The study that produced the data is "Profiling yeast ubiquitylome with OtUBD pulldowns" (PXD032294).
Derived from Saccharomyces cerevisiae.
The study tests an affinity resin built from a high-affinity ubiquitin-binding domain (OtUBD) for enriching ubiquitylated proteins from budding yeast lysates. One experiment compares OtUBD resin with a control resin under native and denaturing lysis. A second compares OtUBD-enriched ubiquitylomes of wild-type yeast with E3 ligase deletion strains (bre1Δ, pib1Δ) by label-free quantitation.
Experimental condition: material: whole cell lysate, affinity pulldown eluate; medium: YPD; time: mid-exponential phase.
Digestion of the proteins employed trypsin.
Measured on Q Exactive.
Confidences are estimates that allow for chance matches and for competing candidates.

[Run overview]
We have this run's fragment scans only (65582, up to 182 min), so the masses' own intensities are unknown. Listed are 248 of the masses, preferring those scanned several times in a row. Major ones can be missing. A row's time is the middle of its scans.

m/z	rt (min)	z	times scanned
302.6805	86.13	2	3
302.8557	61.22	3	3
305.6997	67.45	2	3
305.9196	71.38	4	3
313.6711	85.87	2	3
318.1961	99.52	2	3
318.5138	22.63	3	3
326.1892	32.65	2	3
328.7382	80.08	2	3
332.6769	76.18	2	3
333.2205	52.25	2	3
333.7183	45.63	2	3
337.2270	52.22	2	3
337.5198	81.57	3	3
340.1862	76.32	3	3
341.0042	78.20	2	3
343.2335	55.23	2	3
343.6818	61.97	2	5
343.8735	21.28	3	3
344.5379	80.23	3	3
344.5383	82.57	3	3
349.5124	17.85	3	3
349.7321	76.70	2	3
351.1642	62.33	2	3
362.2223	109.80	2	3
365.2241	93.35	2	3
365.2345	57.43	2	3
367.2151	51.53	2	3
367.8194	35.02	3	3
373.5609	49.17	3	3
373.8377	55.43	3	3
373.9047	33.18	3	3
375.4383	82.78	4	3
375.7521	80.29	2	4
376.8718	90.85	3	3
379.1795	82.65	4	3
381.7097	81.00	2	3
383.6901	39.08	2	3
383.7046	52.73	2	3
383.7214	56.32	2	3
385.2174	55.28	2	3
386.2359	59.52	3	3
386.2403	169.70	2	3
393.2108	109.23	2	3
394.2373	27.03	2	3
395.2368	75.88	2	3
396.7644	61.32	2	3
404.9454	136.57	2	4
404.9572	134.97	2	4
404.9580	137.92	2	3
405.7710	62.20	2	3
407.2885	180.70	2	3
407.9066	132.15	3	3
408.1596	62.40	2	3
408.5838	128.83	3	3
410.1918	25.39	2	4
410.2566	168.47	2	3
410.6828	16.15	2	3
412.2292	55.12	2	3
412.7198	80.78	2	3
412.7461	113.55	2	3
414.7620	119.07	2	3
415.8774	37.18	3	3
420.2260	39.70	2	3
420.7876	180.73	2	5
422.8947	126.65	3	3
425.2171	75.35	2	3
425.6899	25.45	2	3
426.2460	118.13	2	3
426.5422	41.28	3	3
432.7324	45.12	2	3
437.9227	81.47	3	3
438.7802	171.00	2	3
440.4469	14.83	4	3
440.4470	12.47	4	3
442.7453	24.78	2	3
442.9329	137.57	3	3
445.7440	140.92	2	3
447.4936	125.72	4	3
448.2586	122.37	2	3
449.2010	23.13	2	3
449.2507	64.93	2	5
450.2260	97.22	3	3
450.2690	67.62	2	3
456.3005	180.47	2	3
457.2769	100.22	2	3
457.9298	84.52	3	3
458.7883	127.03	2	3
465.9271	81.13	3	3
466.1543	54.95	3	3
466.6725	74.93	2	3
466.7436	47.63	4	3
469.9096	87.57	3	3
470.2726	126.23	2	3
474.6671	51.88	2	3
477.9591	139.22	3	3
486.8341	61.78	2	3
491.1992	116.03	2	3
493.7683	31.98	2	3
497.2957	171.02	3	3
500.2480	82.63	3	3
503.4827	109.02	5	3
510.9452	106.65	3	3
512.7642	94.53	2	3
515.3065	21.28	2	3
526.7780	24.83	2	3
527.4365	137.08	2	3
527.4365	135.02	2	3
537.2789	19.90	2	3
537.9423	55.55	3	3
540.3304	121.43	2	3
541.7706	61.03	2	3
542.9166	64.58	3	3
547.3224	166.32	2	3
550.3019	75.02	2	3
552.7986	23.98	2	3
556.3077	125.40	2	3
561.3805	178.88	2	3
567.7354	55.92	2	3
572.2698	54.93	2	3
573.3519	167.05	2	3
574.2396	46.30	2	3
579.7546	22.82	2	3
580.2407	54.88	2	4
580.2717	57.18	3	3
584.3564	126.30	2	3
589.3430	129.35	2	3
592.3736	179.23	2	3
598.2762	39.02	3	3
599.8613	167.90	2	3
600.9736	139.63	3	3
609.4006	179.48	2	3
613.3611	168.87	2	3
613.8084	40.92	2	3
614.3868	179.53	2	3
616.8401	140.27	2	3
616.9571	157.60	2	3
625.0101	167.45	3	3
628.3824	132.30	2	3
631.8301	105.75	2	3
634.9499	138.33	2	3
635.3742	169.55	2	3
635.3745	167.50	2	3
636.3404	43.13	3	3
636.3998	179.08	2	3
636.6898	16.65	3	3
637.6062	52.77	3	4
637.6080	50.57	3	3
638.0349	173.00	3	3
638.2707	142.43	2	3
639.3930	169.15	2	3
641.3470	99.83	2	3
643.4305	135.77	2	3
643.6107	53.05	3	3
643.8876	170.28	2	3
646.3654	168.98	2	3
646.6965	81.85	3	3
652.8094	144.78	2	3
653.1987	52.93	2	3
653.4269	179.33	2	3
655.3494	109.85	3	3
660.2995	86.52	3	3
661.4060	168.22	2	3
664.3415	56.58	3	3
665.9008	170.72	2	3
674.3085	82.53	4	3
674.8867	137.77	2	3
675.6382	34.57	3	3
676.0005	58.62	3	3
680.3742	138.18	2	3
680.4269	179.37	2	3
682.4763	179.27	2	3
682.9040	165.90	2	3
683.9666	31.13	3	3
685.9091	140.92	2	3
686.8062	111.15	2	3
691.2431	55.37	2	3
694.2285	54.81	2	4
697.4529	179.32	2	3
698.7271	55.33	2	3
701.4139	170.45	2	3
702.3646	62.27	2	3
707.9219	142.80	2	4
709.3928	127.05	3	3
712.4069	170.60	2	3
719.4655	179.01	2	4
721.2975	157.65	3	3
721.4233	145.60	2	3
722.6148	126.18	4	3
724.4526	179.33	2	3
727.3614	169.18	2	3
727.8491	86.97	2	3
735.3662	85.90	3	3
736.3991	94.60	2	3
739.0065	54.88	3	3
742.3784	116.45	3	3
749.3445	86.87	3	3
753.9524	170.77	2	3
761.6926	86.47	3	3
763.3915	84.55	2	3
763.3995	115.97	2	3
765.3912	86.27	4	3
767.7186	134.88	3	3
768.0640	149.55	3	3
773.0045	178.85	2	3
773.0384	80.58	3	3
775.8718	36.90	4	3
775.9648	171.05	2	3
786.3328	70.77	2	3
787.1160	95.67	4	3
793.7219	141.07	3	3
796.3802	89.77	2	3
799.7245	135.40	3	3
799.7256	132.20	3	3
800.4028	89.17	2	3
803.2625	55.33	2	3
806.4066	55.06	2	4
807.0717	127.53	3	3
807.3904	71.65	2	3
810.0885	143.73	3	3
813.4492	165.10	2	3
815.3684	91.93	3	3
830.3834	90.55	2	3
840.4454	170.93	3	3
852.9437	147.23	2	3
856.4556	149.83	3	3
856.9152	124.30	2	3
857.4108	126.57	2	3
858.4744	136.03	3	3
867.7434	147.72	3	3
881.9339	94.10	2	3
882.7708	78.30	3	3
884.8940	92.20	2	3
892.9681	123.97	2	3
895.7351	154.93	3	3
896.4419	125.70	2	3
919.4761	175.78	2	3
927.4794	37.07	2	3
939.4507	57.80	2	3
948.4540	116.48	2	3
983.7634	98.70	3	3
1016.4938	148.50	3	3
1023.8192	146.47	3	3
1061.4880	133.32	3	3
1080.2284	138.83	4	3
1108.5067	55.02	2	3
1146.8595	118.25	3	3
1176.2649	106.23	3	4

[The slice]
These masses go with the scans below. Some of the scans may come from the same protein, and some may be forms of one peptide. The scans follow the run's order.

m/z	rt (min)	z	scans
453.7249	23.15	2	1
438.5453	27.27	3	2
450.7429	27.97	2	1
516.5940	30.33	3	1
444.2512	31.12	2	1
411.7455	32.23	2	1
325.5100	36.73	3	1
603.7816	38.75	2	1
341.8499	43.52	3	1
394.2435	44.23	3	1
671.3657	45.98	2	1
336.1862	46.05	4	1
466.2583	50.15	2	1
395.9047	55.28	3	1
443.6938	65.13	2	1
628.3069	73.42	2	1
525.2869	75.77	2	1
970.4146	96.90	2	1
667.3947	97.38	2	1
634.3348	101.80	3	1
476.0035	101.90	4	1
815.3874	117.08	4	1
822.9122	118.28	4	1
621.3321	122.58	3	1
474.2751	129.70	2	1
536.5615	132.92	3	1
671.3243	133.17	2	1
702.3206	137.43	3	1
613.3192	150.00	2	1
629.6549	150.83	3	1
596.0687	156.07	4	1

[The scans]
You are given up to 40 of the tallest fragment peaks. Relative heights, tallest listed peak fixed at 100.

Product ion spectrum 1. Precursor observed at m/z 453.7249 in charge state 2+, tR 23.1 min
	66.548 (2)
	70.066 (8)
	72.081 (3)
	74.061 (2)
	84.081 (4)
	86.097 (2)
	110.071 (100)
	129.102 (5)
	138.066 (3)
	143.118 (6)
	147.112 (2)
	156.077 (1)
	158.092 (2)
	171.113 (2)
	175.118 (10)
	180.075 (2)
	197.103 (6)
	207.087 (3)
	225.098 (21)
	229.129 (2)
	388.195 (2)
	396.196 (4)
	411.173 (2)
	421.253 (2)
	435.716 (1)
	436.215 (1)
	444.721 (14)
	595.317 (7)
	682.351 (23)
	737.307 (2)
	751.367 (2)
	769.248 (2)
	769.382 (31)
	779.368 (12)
Marked peaks: 175.12: y1, 595.32: y5, 682.35: y6, 769.38: y7, 225.10: b2, 158.09: y1-17, 229.13: y2-17, 751.37: y7-18, 207.09: b2-18, 197.10: a2, 444.72: parent-18^2, 74.06: immonium T, 110.07: immonium H
Possible peptides:
* HSSTFTAR, near certain, 99%

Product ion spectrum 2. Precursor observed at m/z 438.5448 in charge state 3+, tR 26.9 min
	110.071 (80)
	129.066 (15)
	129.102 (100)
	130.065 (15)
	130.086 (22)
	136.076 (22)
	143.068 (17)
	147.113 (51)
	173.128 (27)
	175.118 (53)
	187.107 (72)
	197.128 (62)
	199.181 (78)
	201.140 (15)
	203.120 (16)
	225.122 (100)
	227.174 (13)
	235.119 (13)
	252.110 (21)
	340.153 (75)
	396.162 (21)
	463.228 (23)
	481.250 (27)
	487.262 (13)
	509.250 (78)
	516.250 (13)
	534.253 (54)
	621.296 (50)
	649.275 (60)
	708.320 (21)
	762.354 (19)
Marked peaks: 175.12: y1, 463.23: y4, 534.25: y5, 621.30: y6, 708.32: y7, 252.11: b2, 396.16: b4, 509.25: b5, 516.25: y5-18, 762.35: b8-18, 481.25: a5, 110.07: immonium H
Possible peptides:
* HNSGLPSSANSSR, near certain, 99%

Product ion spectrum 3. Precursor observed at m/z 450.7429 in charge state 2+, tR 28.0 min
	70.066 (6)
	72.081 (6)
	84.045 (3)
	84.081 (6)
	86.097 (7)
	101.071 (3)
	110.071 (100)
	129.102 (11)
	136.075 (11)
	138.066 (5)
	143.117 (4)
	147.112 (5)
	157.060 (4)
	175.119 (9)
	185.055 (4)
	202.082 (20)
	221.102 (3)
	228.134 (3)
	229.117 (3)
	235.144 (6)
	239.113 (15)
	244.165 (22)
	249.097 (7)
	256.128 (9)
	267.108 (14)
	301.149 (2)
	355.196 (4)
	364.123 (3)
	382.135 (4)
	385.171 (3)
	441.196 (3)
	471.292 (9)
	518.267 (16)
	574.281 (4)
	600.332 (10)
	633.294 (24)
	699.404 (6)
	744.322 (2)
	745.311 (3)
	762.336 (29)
Marked peaks: 147.11: y1, 244.17: y2, 471.29: y4, 600.33: y5, 699.40: y6, 202.08: b2, 301.15: b3, 129.10: y1-18, 355.20: y3-17, 185.06: b2-17, 70.07: immonium P, 72.08: immonium V, 84.05: immonium E-18, 84.08: immonium K-17, 101.07: immonium Q
Possible peptides:
* SNVEVQPK, near certain, 99%

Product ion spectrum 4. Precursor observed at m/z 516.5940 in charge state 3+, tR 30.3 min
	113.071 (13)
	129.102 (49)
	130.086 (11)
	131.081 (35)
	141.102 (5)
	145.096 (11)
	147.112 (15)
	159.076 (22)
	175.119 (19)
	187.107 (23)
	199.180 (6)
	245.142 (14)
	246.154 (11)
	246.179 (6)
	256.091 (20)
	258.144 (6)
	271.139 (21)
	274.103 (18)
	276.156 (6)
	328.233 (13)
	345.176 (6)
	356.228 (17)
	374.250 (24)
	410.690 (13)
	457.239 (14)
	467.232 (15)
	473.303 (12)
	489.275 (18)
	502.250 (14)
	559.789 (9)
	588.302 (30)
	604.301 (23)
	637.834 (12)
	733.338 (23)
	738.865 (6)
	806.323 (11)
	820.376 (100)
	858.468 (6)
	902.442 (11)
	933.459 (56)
Marked peaks: 175.12: y1, 246.15: y2, 374.25: y3, 489.28: y4, 245.14: y4^2, 604.30: y5, 733.34: y6, 820.38: y7, 410.69: y7^2, 933.46: y8, 467.23: y8^2, 588.30: y9^2, 637.83: y10^2, 738.87: y12^2, 159.08: b2, 274.10: b3, 256.09: b3-18, 131.08: a2, 328.23: internal K(gg)I-28, 356.23: internal K(gg)I, 457.24: internal DVK(gg)
Possible peptides:
* ASDVK(gg)ISEDDKAR, very likely, 90%

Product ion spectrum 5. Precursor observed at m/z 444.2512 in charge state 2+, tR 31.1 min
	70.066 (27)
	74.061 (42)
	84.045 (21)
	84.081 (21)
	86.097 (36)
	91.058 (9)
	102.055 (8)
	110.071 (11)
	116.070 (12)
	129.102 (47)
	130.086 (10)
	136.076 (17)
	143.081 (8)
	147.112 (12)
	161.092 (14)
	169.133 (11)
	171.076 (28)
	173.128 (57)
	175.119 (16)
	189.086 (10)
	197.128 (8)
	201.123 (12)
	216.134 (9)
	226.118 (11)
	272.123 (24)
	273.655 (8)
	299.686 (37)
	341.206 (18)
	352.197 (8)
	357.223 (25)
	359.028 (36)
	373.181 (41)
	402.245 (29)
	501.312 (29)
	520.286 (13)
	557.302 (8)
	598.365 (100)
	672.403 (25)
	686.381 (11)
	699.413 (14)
Marked peaks: 175.12: y1, 402.25: y3, 501.31: y4, 598.37: y5, 299.69: y5^2, 699.41: y6, 189.09: b2, 341.21: y6-18^2, 171.08: b2-18, 272.12: b3-18, 161.09: a2, 70.07: immonium P, 74.06: immonium T, 84.05: immonium Q-17
Possible peptides:
* STTPVVQR, near certain, 99%

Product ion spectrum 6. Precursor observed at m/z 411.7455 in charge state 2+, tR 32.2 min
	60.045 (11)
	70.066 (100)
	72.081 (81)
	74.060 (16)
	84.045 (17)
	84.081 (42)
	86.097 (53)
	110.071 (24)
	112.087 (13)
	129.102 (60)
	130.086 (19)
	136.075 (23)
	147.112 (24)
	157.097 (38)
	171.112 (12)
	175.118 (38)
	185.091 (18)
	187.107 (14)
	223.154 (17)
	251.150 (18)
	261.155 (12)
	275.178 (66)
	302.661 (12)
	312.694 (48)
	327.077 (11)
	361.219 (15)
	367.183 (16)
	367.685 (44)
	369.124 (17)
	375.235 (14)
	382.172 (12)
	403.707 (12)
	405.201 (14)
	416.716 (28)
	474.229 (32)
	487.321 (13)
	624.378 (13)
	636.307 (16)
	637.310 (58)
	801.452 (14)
Marked peaks: 147.11: y1, 261.16: y2, 487.32: y4, 624.38: y5, 312.69: y5^2, 361.22: y6^2, 129.10: y1-18, 130.09: y1-17, 74.06: a1, 171.11: a2, 70.07: immonium P, 84.08: immonium K-17, 86.10: immonium L/I, 110.07: immonium H
Possible peptides:
* TPHIINK, near certain, 99%

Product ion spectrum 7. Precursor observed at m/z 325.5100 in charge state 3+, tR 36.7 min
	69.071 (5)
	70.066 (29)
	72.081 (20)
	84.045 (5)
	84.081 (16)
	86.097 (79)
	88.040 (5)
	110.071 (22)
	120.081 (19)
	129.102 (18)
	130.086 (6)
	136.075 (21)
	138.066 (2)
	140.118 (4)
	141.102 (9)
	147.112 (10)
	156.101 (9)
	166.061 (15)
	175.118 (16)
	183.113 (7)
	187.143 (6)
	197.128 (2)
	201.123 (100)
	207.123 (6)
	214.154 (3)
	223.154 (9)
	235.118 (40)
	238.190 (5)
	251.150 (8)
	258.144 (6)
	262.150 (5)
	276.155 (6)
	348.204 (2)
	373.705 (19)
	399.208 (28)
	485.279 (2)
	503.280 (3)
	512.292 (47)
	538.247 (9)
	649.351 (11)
Marked peaks: 175.12: y1, 262.15: y2, 399.21: y3, 512.29: y4, 649.35: y5, 373.71: y6^2, 88.04: a1, 201.12: a2, 207.12: internal PH-28, 223.15: internal HI-28, 235.12: internal PH, 251.15: internal HI, 348.20: internal IPH, 70.07: immonium P, 86.10: immonium L/I, 110.07: immonium H
Possible peptides:
* DIPHIHSR, near certain, 99%

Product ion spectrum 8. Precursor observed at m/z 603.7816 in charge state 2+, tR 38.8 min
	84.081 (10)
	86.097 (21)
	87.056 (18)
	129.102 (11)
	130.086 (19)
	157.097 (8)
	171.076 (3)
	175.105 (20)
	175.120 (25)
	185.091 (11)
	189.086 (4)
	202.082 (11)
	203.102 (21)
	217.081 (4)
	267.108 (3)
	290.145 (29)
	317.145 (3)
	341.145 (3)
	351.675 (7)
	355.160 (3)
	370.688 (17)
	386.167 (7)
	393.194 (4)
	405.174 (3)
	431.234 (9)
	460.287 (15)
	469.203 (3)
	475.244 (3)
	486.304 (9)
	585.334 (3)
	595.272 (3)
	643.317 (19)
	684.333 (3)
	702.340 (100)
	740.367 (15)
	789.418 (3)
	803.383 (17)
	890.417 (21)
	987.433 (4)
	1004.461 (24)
Marked peaks: 175.12: y1, 290.15: y2, 405.17: y3, 702.34: y6, 351.68: y6^2, 803.38: y7, 890.42: y8, 1004.46: y9, 203.10: b2, 317.15: b3, 684.33: y6-18, 393.19: y7-18^2, 987.43: y9-17, 185.09: b2-18, 386.17: b4-18, 175.11: a2, 595.27: parent-17^2, 171.08: internal ST-18, 189.09: internal ST, 202.08: internal NS, 86.10: immonium L/I, 87.06: immonium N
Possible peptides:
* TTNSTPSIDDR, near certain, 99%

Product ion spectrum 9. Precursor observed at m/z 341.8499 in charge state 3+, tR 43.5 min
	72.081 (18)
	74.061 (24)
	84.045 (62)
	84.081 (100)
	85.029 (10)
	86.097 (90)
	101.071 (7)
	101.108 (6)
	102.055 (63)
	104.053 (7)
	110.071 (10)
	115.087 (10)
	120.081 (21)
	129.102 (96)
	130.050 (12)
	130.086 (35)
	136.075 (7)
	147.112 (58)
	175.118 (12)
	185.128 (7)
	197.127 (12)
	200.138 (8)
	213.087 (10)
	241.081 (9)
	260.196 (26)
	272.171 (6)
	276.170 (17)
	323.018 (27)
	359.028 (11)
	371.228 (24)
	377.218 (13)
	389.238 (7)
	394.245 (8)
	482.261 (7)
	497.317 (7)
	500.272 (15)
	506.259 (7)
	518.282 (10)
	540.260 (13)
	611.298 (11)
Marked peaks: 147.11: y1, 74.06: y1^2, 260.20: y2, 389.24: y3, 518.28: y4, 276.17: b2, 377.22: b3, 506.26: b4, 129.10: y1-18, 130.09: y1-17, 371.23: y3-18, 500.27: y4-18, 101.11: a1, 84.05: immonium E-18, 84.08: immonium K-17, 86.10: immonium L/I, 102.06: immonium E, 120.08: immonium F
Possible peptides:
* KFTEEELK, near certain, 99%

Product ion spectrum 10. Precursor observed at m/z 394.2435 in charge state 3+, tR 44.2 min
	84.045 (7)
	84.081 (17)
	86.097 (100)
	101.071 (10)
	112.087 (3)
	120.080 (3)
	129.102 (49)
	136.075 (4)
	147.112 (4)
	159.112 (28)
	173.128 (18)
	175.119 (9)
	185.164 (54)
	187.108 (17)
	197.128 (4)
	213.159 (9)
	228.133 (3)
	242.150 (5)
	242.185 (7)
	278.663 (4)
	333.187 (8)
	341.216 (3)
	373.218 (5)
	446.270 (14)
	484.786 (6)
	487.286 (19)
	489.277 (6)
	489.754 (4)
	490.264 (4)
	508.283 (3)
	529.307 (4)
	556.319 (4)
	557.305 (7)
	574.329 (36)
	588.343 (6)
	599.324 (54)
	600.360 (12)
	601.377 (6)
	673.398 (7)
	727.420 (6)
Marked peaks: 175.12: y1, 599.32: y5, 727.42: y6, 484.79: y9^2, 213.16: b2, 341.22: b4, 185.16: a2, 242.19: a3, 242.15: internal IGA, 84.05: immonium Q-17, 84.08: immonium K-17, 86.10: immonium L/I, 101.07: immonium Q, 112.09: immonium R-17
Possible peptides:
* VIGALKPQQAR, near certain, 99%

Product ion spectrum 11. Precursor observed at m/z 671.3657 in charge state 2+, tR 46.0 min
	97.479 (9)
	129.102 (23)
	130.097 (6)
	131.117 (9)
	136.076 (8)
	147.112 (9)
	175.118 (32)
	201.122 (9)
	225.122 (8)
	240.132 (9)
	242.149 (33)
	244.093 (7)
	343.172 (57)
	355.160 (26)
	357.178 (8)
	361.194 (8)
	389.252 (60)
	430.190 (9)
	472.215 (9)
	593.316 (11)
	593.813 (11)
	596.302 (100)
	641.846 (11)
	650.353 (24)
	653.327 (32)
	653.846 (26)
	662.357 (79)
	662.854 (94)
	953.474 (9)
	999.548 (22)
Marked peaks: 175.12: y1, 389.25: y3, 999.55: y8, 343.17: b3, 472.22: b4, 953.47: b8, 662.36: parent-18^2, 662.85: parent-17^2
Possible peptides:
* ARDERPLDTIR, very likely, 90%

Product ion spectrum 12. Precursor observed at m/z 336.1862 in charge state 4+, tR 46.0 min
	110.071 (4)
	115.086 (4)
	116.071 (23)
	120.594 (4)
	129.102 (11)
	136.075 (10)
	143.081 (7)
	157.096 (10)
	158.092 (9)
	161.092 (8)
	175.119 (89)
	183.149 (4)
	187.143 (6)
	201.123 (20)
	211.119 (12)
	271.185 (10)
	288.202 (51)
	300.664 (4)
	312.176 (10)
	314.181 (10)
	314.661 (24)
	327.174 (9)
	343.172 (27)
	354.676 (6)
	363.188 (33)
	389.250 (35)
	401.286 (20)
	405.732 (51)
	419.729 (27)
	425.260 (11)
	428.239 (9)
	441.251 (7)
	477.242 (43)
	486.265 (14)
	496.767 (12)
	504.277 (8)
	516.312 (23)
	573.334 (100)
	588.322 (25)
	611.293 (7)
The same neutral mass as scan 11, at another charge and at about the same time. The peaks in common include that scan's b3, y1 and y3.
Marked peaks: 175.12: y1, 288.20: y2, 389.25: y3, 504.28: y4, 343.17: b3, 314.66: b5^2, 363.19: b6^2, 419.73: b7^2, 477.24: b8^2, 158.09: y1-17, 486.27: y4-18, 211.12: b2-17, 611.29: b5-17, 354.68: b6-17^2
Possible peptides:
* ARDERPLDTIR, near certain, 99%

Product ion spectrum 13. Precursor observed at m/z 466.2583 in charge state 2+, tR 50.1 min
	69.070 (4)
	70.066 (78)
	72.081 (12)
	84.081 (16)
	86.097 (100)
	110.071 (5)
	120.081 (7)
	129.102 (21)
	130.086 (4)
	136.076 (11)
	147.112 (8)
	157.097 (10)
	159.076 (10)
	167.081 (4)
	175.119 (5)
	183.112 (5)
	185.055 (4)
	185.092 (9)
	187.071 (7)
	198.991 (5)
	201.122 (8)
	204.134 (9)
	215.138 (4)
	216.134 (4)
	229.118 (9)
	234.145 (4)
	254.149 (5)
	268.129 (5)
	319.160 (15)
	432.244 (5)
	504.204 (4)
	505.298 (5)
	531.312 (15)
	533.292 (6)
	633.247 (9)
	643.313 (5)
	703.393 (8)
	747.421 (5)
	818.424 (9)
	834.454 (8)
Marked peaks: 147.11: y1, 234.15: y2, 531.31: y5, 703.39: y7, 818.42: y8, 229.12: b2, 129.10: y1-18, 130.09: y1-17, 216.13: y2-18, 201.12: a2, 157.10: internal PS-28, 159.08: internal DA-28, 167.08: internal PS-18, 185.09: internal PS, 187.07: internal DA, 70.07: immonium P, 84.08: immonium K-17, 86.10: immonium L/I
Possible peptides:
* IDATPSLSK, near certain, 99%

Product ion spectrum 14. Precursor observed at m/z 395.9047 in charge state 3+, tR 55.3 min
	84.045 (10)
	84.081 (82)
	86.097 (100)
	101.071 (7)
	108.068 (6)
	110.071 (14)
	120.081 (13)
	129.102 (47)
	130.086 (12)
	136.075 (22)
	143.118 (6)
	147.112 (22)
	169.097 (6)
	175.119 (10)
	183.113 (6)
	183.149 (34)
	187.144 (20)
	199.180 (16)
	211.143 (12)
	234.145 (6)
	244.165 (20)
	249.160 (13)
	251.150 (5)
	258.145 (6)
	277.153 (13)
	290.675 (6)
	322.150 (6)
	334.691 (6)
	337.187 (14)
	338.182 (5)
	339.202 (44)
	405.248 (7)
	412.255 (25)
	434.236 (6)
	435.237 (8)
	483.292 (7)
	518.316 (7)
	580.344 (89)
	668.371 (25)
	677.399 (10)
Marked peaks: 147.11: y1, 234.15: y2, 668.37: y6, 334.69: y6^2, 405.25: b3, 129.10: y1-18, 130.09: y1-17, 277.15: y5-18^2, 322.15: internal PSH, 338.18: internal SHI, 435.24: internal IPSH, 84.08: immonium K-17, 86.10: immonium L/I, 110.07: immonium H, 136.08: immonium Y
Possible peptides:
* KYLIPSHISK, very likely, 90%

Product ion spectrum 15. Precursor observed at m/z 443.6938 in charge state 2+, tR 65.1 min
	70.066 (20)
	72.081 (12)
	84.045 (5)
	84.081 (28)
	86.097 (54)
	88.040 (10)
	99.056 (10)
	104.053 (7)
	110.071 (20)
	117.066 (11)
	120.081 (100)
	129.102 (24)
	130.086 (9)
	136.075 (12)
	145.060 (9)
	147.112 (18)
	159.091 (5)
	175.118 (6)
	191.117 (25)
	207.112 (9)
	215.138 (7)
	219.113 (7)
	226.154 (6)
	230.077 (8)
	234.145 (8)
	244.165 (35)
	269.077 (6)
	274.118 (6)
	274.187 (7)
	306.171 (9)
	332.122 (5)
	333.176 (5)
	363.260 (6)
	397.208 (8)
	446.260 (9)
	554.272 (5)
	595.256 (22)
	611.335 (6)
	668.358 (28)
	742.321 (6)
Marked peaks: 147.11: y1, 244.17: y2, 446.26: y4, 595.26: y5, 742.32: y6, 145.06: b2, 129.10: y1-18, 130.09: y1-17, 226.15: y2-18, 274.12: b3-18, 117.07: a2, 70.07: immonium P, 84.08: immonium K-17, 120.08: immonium F
Possible peptides:
* GSFC(mmts)TTPK, near certain, 99%

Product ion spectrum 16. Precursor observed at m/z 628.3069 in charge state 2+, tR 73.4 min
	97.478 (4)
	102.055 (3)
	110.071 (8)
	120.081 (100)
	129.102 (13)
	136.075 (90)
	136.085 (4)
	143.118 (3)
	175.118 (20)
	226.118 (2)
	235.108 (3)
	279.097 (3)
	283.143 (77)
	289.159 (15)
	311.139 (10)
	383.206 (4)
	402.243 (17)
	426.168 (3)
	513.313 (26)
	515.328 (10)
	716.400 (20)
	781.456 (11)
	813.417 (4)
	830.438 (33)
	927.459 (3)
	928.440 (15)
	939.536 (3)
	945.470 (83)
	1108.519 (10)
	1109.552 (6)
Marked peaks: 175.12: y1, 289.16: y2, 402.24: y3, 515.33: y4, 716.40: y6, 830.44: y7, 945.47: y8, 1108.52: y9, 311.14: b2, 426.17: b3, 813.42: y7-17, 927.46: y8-18, 928.44: y8-17, 283.14: a2, 279.10: internal YD, 120.08: immonium F, 136.08: immonium Y
Possible peptides:
* FYDNSNLINR, near certain, 99%

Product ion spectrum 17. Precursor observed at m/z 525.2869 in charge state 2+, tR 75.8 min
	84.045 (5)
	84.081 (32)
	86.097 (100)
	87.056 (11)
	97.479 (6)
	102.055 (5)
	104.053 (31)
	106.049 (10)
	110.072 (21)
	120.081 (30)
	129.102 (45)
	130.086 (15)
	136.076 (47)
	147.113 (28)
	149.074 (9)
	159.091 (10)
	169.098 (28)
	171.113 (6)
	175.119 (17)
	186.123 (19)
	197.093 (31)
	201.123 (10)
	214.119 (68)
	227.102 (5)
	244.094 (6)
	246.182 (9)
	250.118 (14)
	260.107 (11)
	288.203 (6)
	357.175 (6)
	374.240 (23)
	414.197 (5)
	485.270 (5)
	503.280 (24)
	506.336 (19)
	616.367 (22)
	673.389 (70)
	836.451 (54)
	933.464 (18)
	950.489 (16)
Marked peaks: 147.11: y1, 374.24: y3, 503.28: y4, 616.37: y5, 673.39: y6, 836.45: y7, 950.49: y8, 214.12: b2, 129.10: y1-18, 130.09: y1-17, 485.27: y4-18, 933.46: y8-17, 197.09: b2-17, 186.12: a2, 171.11: internal GL, 244.09: internal EN, 357.18: internal LEN, 414.20: internal GLEN, 84.05: immonium E-18, 84.08: immonium K-17, 86.10: immonium L/I, 87.06: immonium N, 102.06: immonium E, 136.08: immonium Y
Possible peptides:
* VNYGLENIK, near certain, 99%

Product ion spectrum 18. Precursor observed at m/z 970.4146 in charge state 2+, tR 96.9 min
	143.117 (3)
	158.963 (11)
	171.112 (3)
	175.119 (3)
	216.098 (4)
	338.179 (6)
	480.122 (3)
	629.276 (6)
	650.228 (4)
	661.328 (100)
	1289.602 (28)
Marked peaks: 175.12: y1, 338.18: y2, 661.33: y5, 1289.60: y11, 171.11: b2, 650.23: b6, 143.12: a2, 216.10: internal NT, 480.12: internal C(mmts)DNT, 629.28: internal PSIDTD
Possible peptides:
* AVC(mmts)DNTPSIDTDPPEYR with an M+1 precursor, very likely, 90%

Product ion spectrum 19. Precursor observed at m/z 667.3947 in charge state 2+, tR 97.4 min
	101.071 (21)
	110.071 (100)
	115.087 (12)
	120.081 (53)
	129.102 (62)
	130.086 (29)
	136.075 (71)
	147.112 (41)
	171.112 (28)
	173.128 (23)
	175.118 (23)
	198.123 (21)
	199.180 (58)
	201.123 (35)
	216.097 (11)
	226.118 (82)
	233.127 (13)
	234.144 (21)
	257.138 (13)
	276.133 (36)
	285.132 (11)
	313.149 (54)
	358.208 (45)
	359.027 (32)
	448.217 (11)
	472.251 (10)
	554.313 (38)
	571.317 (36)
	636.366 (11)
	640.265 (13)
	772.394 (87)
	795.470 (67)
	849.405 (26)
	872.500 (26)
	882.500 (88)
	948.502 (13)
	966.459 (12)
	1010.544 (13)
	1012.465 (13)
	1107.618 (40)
Marked peaks: 147.11: y1, 358.21: y3, 472.25: y4, 795.47: y7, 882.50: y8, 1010.54: y9, 1107.62: y10, 554.31: y10^2, 636.37: b6, 129.10: y1-18, 130.09: y1-17, 199.18: a2, 313.15: internal PQS, 101.07: immonium Q
Possible peptides:
* LLPQSPILNPNK, near certain, 99%

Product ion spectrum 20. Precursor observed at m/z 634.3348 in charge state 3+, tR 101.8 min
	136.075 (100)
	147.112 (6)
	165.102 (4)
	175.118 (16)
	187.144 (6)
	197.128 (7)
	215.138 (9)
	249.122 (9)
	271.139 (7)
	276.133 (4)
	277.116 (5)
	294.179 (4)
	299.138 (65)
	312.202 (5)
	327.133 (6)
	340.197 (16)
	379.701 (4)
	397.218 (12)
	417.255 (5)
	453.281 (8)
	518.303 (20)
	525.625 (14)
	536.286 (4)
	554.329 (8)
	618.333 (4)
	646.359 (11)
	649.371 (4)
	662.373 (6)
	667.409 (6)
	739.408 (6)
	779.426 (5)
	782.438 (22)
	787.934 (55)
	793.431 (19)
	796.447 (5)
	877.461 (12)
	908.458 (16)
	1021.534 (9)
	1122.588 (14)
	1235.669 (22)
Marked peaks: 175.12: y1, 417.26: y3, 518.30: y4, 646.36: y5, 793.43: y6, 397.22: y6^2, 908.46: y7, 1021.53: y8, 1122.59: y9, 1235.67: y10, 618.33: y10^2, 739.41: y11^2, 787.93: y12^2, 525.63: y12^3, 327.13: b2, 779.43: y12-17^2, 299.14: a2, 187.14: internal LT-28, 197.13: internal LT-18, 215.14: internal LT, 276.13: internal FQ, 312.20: internal PK(gg)-28, 340.20: internal PK(gg), 453.28: internal PK(gg)L, 554.33: internal PK(gg)LT, 667.41: internal PK(gg)LTL, 782.44: internal PK(gg)LTLD, 136.08: immonium Y
Possible peptides:
* YYPK(gg)LTLDFQTNKR, very likely, 90%

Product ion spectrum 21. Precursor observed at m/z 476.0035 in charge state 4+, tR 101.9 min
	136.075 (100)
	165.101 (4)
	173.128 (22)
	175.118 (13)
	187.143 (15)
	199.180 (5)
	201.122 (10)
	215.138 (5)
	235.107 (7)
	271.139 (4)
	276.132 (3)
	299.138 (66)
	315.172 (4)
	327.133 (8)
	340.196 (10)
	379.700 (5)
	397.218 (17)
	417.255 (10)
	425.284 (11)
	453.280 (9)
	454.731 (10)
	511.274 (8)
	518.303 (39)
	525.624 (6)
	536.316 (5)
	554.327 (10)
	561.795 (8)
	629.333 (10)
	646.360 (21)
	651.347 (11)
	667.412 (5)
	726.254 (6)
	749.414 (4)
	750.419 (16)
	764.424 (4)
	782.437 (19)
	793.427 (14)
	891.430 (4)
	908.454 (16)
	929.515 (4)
Same neutral mass as scan 20, at another charge and at about the same time. Shared peaks include scan 20's y1, y3, y4, y5, y6, y6^2, y7 and y12^3.
Marked peaks: 175.12: y1, 417.26: y3, 518.30: y4, 646.36: y5, 793.43: y6, 397.22: y6^2, 908.45: y7, 454.73: y7^2, 511.27: y8^2, 561.80: y9^2, 525.62: y12^3, 327.13: b2, 629.33: y5-17, 315.17: y5-17^2, 891.43: y7-17, 299.14: a2, 187.14: internal LT-28, 215.14: internal LT, 276.13: internal FQ, 340.20: internal PK(gg), 453.28: internal PK(gg)L, 554.33: internal PK(gg)LT, 667.41: internal PK(gg)LTL, 782.44: internal PK(gg)LTLD, 136.08: immonium Y
Possible peptides:
* YYPK(gg)LTLDFQTNKR, very likely, 85%

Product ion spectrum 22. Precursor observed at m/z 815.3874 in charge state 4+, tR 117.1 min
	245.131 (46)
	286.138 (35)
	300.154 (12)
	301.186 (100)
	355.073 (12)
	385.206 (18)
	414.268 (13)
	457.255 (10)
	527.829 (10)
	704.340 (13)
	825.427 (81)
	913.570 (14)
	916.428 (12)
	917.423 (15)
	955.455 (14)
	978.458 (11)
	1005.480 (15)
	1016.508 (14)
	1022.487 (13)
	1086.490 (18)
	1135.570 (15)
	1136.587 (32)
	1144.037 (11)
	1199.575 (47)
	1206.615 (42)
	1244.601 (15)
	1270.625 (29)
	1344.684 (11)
Marked peaks: 825.43: y6, 1086.49: y8, 1199.58: y9, 1270.63: y10, 704.34: y11^2, 245.13: b2, 1206.62: y10-64, 917.42: b19-17^2
Possible peptides:
* MISQGTAGEGDKDTFVAAAHALNM(ox)PYYQVR with an M+1 precursor, toss-up, 45%
* MISQ(deam)GTAGEGDKDTFVAAAHALNM(ox)PYYQVR, long shot, 15%
The extra dalton could be deamidation or an isotope peak.

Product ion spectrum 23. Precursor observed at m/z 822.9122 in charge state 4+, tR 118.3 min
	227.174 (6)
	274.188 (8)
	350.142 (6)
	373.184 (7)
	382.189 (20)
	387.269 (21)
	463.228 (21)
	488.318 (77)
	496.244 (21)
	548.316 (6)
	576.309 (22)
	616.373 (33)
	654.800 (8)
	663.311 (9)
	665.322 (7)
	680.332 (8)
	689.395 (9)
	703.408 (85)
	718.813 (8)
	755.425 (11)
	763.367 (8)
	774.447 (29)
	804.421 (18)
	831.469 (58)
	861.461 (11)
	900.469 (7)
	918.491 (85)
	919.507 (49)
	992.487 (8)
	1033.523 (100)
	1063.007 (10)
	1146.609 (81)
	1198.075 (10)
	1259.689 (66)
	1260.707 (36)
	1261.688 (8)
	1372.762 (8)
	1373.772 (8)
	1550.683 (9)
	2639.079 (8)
Marked peaks: 274.19: y2, 387.27: y3, 488.32: y4, 616.37: y5, 703.41: y6, 774.45: y7, 831.47: y8, 918.49: y9, 1033.52: y10, 1146.61: y11, 1259.69: y12, 1372.76: y13, 755.43: y14^2, 861.46: y16^2, 1198.08: y22^2, 680.33: b6, 663.31: b12^2, 804.42: y15-17^2, 763.37: b7-18, 382.19: b7-18^2, 496.24: b9-18^2, 718.81: b13-18^2, 1550.68: b14-17, 1063.01: b19-18^2, 227.17: internal LL, 350.14: internal PDH, 463.23: internal LPDH, 576.31: internal PDHLL, 665.32: internal PTHTID, 689.40: internal PDHLLI, 1373.77: y13+i
Possible peptides:
* ESKPTHTIDSNDELPDHLLIDSGASQTLVR, near certain, 99%

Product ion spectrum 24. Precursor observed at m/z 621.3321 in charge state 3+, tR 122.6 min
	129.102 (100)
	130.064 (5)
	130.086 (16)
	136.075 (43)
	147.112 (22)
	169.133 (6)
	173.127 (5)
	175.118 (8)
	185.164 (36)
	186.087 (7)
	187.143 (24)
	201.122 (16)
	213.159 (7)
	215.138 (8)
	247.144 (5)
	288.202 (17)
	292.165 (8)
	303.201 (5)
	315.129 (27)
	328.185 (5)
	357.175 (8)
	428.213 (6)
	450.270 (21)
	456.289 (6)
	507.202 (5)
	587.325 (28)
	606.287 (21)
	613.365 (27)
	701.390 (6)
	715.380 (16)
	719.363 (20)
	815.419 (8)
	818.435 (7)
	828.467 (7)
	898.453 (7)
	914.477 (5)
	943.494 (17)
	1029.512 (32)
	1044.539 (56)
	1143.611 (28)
Marked peaks: 147.11: y1, 303.20: y3, 450.27: y4, 587.33: y5, 715.38: y6, 828.47: y7, 943.49: y8, 1044.54: y9, 1143.61: y10, 292.17: b2, 606.29: b5, 719.36: b6, 818.44: b7, 129.10: y1-18, 130.09: y1-17, 173.13: internal VT-28, 185.16: internal IV-28, 186.09: internal AN, 201.12: internal VT, 213.16: internal IV, 315.13: internal ANE, 357.18: internal NEI, 428.21: internal ANEI, 136.08: immonium Y
Possible peptides:
* YKANEIVTDLQHFGVK, near certain, 99%

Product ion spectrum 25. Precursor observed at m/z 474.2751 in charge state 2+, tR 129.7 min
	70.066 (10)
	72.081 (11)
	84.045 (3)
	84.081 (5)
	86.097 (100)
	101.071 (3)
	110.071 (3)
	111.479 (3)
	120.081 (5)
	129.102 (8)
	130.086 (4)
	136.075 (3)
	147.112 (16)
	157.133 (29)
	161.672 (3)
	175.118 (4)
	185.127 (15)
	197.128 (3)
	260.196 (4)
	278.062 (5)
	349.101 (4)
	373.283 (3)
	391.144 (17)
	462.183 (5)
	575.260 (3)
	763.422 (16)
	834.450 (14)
Marked peaks: 147.11: y1, 260.20: y2, 373.28: y3, 763.42: y6, 834.45: y7, 185.13: b2, 462.18: b4, 575.26: b5, 129.10: y1-18, 130.09: y1-17, 157.13: a2, 278.06: internal C(mmts)Q, 349.10: internal AC(mmts)Q, 391.14: internal C(mmts)QL, 84.05: immonium Q-17, 84.08: immonium K-17, 86.10: immonium L/I, 101.07: immonium Q
Possible peptides:
* LAC(mmts)QLILK, near certain, 99%

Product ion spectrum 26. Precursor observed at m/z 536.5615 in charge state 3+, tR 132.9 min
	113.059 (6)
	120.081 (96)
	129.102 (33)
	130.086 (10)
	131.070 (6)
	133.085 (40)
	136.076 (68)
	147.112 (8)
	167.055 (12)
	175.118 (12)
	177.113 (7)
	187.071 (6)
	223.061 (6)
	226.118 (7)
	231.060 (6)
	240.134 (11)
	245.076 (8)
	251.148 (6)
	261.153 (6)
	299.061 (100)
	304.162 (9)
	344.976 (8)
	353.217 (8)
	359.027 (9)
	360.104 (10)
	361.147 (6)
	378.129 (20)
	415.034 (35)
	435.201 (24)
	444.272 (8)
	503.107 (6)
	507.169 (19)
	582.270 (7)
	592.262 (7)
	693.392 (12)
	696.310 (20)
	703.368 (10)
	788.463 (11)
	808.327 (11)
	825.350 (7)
Marked peaks: 175.12: y1, 304.16: y2, 435.20: y3, 582.27: y4, 696.31: y5, 825.35: y6, 378.13: b3, 507.17: b4, 808.33: y6-17, 231.06: internal DD, 245.08: internal DE, 360.10: internal DDE, 120.08: immonium F, 136.08: immonium Y
Possible peptides:
* FDDEIYENFMER, near certain, 99%

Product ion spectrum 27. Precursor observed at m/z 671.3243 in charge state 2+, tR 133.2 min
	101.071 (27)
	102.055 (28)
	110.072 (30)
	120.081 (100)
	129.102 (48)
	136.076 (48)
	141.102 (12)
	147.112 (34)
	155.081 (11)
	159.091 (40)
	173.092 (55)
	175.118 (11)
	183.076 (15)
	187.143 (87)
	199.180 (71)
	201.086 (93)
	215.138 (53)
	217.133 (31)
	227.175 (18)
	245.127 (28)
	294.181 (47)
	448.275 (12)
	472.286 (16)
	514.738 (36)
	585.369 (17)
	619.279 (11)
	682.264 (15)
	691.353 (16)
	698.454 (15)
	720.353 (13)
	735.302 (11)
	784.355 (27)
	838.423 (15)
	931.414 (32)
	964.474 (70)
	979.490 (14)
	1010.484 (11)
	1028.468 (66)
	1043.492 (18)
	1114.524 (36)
Marked peaks: 147.11: y1, 294.18: y2, 784.36: y6, 931.41: y7, 1028.47: y8, 514.74: y8^2, 201.09: b2, 129.10: y1-18, 720.35: y6-64, 964.47: y8-64, 183.08: b2-18, 102.06: a1, 173.09: a2, 217.13: internal PF-28, 245.13: internal PF, 735.30: internal PFIM(ox)DD, 120.08: immonium F
Possible peptides:
* EALPFIM(ox)DDFK, near certain, 99%

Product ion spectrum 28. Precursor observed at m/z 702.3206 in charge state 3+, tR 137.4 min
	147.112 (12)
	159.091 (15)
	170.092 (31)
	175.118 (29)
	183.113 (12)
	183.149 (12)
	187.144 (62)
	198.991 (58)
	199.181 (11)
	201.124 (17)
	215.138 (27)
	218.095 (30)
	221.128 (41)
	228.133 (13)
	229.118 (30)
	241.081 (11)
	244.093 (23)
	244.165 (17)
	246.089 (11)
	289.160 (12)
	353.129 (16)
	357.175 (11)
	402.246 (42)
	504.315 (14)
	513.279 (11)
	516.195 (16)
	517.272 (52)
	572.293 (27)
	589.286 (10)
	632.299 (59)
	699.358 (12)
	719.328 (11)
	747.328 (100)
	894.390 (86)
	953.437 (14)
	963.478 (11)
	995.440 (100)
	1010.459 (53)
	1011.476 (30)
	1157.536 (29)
Marked peaks: 175.12: y1, 289.16: y2, 402.25: y3, 517.27: y4, 632.30: y5, 747.33: y6, 894.39: y7, 995.44: y8, 229.12: b2, 357.18: b3, 201.12: a2, 187.14: internal TL-28, 215.14: internal TL, 228.13: internal LN, 244.09: internal DQ
Possible peptides:
* LDQFNYDTLTFDDDLNR, near certain, 99%

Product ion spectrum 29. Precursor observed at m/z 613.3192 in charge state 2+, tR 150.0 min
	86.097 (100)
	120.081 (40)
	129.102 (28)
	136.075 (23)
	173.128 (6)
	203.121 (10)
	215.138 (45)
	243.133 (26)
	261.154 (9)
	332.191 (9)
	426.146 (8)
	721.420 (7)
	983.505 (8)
Marked peaks: 261.15: y2, 332.19: y3, 721.42: y6, 983.51: y8, 243.13: b2, 129.10: y1-18, 215.14: a2, 426.15: internal C(mmts)LY, 86.10: immonium L/I, 136.08: immonium Y
Possible peptides:
* LEC(mmts)LYLLANK, very likely, 90%

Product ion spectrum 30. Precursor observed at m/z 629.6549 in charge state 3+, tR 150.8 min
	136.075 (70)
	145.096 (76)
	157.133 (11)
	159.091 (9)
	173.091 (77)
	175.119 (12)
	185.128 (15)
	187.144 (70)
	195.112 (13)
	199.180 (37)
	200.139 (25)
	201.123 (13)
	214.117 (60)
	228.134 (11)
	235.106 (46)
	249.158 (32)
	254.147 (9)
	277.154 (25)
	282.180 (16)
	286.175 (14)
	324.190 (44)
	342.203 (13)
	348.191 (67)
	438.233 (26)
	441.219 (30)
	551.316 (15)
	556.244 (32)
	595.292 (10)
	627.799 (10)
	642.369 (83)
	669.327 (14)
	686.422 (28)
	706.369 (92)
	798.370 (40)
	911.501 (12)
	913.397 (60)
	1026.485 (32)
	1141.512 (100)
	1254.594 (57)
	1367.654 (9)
Marked peaks: 175.12: y1, 441.22: y3, 556.24: y4, 669.33: y5, 798.37: y6, 913.40: y7, 1026.49: y8, 1141.51: y9, 1254.59: y10, 627.80: y10^2, 1367.65: y11, 173.09: b2, 286.18: b3, 145.10: a2, 157.13: internal AI-28, 185.13: internal AI, 235.11: internal YA, 249.16: internal IY-28, 277.15: internal IY, 342.20: internal LLD, 348.19: internal AIY, 136.08: immonium Y
Possible peptides:
* TAIYALLDLDEIDHER, near certain, 99%

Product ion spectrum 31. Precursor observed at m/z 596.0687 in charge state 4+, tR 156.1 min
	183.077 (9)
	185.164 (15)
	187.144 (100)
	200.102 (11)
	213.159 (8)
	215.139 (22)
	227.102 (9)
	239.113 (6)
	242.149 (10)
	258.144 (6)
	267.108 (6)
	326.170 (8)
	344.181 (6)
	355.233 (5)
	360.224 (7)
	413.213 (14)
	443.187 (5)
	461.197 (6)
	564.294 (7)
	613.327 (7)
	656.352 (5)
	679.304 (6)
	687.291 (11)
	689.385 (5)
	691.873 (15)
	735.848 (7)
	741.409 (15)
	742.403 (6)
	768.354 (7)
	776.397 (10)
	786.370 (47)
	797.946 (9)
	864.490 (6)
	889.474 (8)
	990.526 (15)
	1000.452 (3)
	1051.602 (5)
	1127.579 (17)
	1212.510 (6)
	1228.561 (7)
Marked peaks: 413.21: y3, 613.33: y5, 776.40: y6, 889.47: y7, 990.53: y8, 1127.58: y9, 564.29: y9^2, 656.35: y11^2, 691.87: y12^2, 741.41: y13^2, 797.95: y14^2, 200.10: b2, 461.20: b5, 687.29: b7, 786.37: b8, 258.14: y2-18, 183.08: b2-17, 443.19: b5-18, 768.35: b8-18, 185.16: internal VI-28, 187.14: internal TL-28, 213.16: internal VI, 215.14: internal TL, 227.10: internal PE, 239.11: internal HT, 242.15: internal VAA, 267.11: internal HE, 326.17: internal PEV, 355.23: internal IVAA
Possible peptides:
* AQSSSPEVIVAALHTLYSIHEK with an M+1 precursor, near certain, 99%

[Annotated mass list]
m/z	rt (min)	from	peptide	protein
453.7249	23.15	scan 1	HSSTFTAR	TY2B-C (or a close relative)
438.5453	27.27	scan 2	HNSGLPSSANSSR	HER1
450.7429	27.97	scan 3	SNVEVQPK	MSC3
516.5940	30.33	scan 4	ASDVK(gg)ISEDDKAR	YMR295C
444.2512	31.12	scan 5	STTPVVQR	MSS51
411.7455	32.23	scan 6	TPHIINK	TY2B-C (or a close relative)
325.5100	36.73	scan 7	DIPHIHSR	TY2B-C (or a close relative)
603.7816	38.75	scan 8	TTNSTPSIDDR	TY2B-C (or a close relative)
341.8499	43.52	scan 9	KFTEEELK	YPL225W
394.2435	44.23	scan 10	VIGALKPQQAR	APL1
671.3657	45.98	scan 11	ARDERPLDTIR	YMR295C
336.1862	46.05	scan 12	ARDERPLDTIR	YMR295C
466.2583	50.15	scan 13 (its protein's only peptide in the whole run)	IDATPSLSK	KTI12 (rests on one peptide)
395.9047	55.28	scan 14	KYLIPSHISK	TY2B-C (or a close relative)
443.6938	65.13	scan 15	GSFC(mmts)TTPK	MNN5
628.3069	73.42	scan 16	FYDNSNLINR	CCC1
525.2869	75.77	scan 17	VNYGLENIK	TY2B-C (or a close relative)
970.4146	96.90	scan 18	AVC(mmts)DNTPSIDTDPPEYR with an M+1 precursor	TY2B-C (or a close relative)
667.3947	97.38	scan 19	LLPQSPILNPNK	APL1
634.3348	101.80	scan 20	YYPK(gg)LTLDFQTNKR	RPS17B (or a close relative)
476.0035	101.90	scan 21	YYPK(gg)LTLDFQTNKR	RPS17B (or a close relative)
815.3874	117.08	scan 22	MISQGTAGEGDKDTFVAAAHALNM(ox)PYYQVR with an M+1 precursor (only a guess)	MNN5, if the peptide is right
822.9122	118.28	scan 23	ESKPTHTIDSNDELPDHLLIDSGASQTLVR	TY2B-C (or a close relative)
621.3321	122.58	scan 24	YKANEIVTDLQHFGVK	APL1
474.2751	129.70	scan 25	LAC(mmts)QLILK	TY2B-C (or a close relative)
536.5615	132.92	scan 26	FDDEIYENFMER	YPL225W
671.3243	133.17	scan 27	EALPFIM(ox)DDFK	APL1
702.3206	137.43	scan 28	LDQFNYDTLTFDDDLNR	TY2B-C (or a close relative)
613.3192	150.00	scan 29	LEC(mmts)LYLLANK	APL1
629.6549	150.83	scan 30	TAIYALLDLDEIDHER	APL1
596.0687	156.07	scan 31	AQSSSPEVIVAALHTLYSIHEK with an M+1 precursor	APL1

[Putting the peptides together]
- Scans 1, 6, 7, 8, 14, 17, 18, 23, 25 and 28: 10 peptides of Transposon Ty2-C Gag-Pol polyprotein (TY2B-C, P25384). These scans cover residues 304-311, 437-466, 565-574, 892-908, 993-999, 1017-1024, 1044-1052, 1076-1086, 1103-1119 and 1165-1172 of its 1770 residues. Each could also come from a close relative.
- Scans 4, 11 and 12: 2 peptides of Uncharacterized protein YMR295C (YMR295C, Q03559). These scans cover residues 22-34 and 100-110 of its 197 residues.
- Scans 9 and 26: 2 peptides of Protein PBDC1 homolog (YPL225W, Q08971). These scans cover residues 47-58 and 70-77 of its 146 residues.
- Scans 10, 19, 24, 27, 29, 30 and 31: 7 peptides of AP-2 complex subunit beta (APL1, P27351). These scans cover residues 10-25, 82-103, 149-164, 178-199, 347-356 and 608-619 of its 700 residues.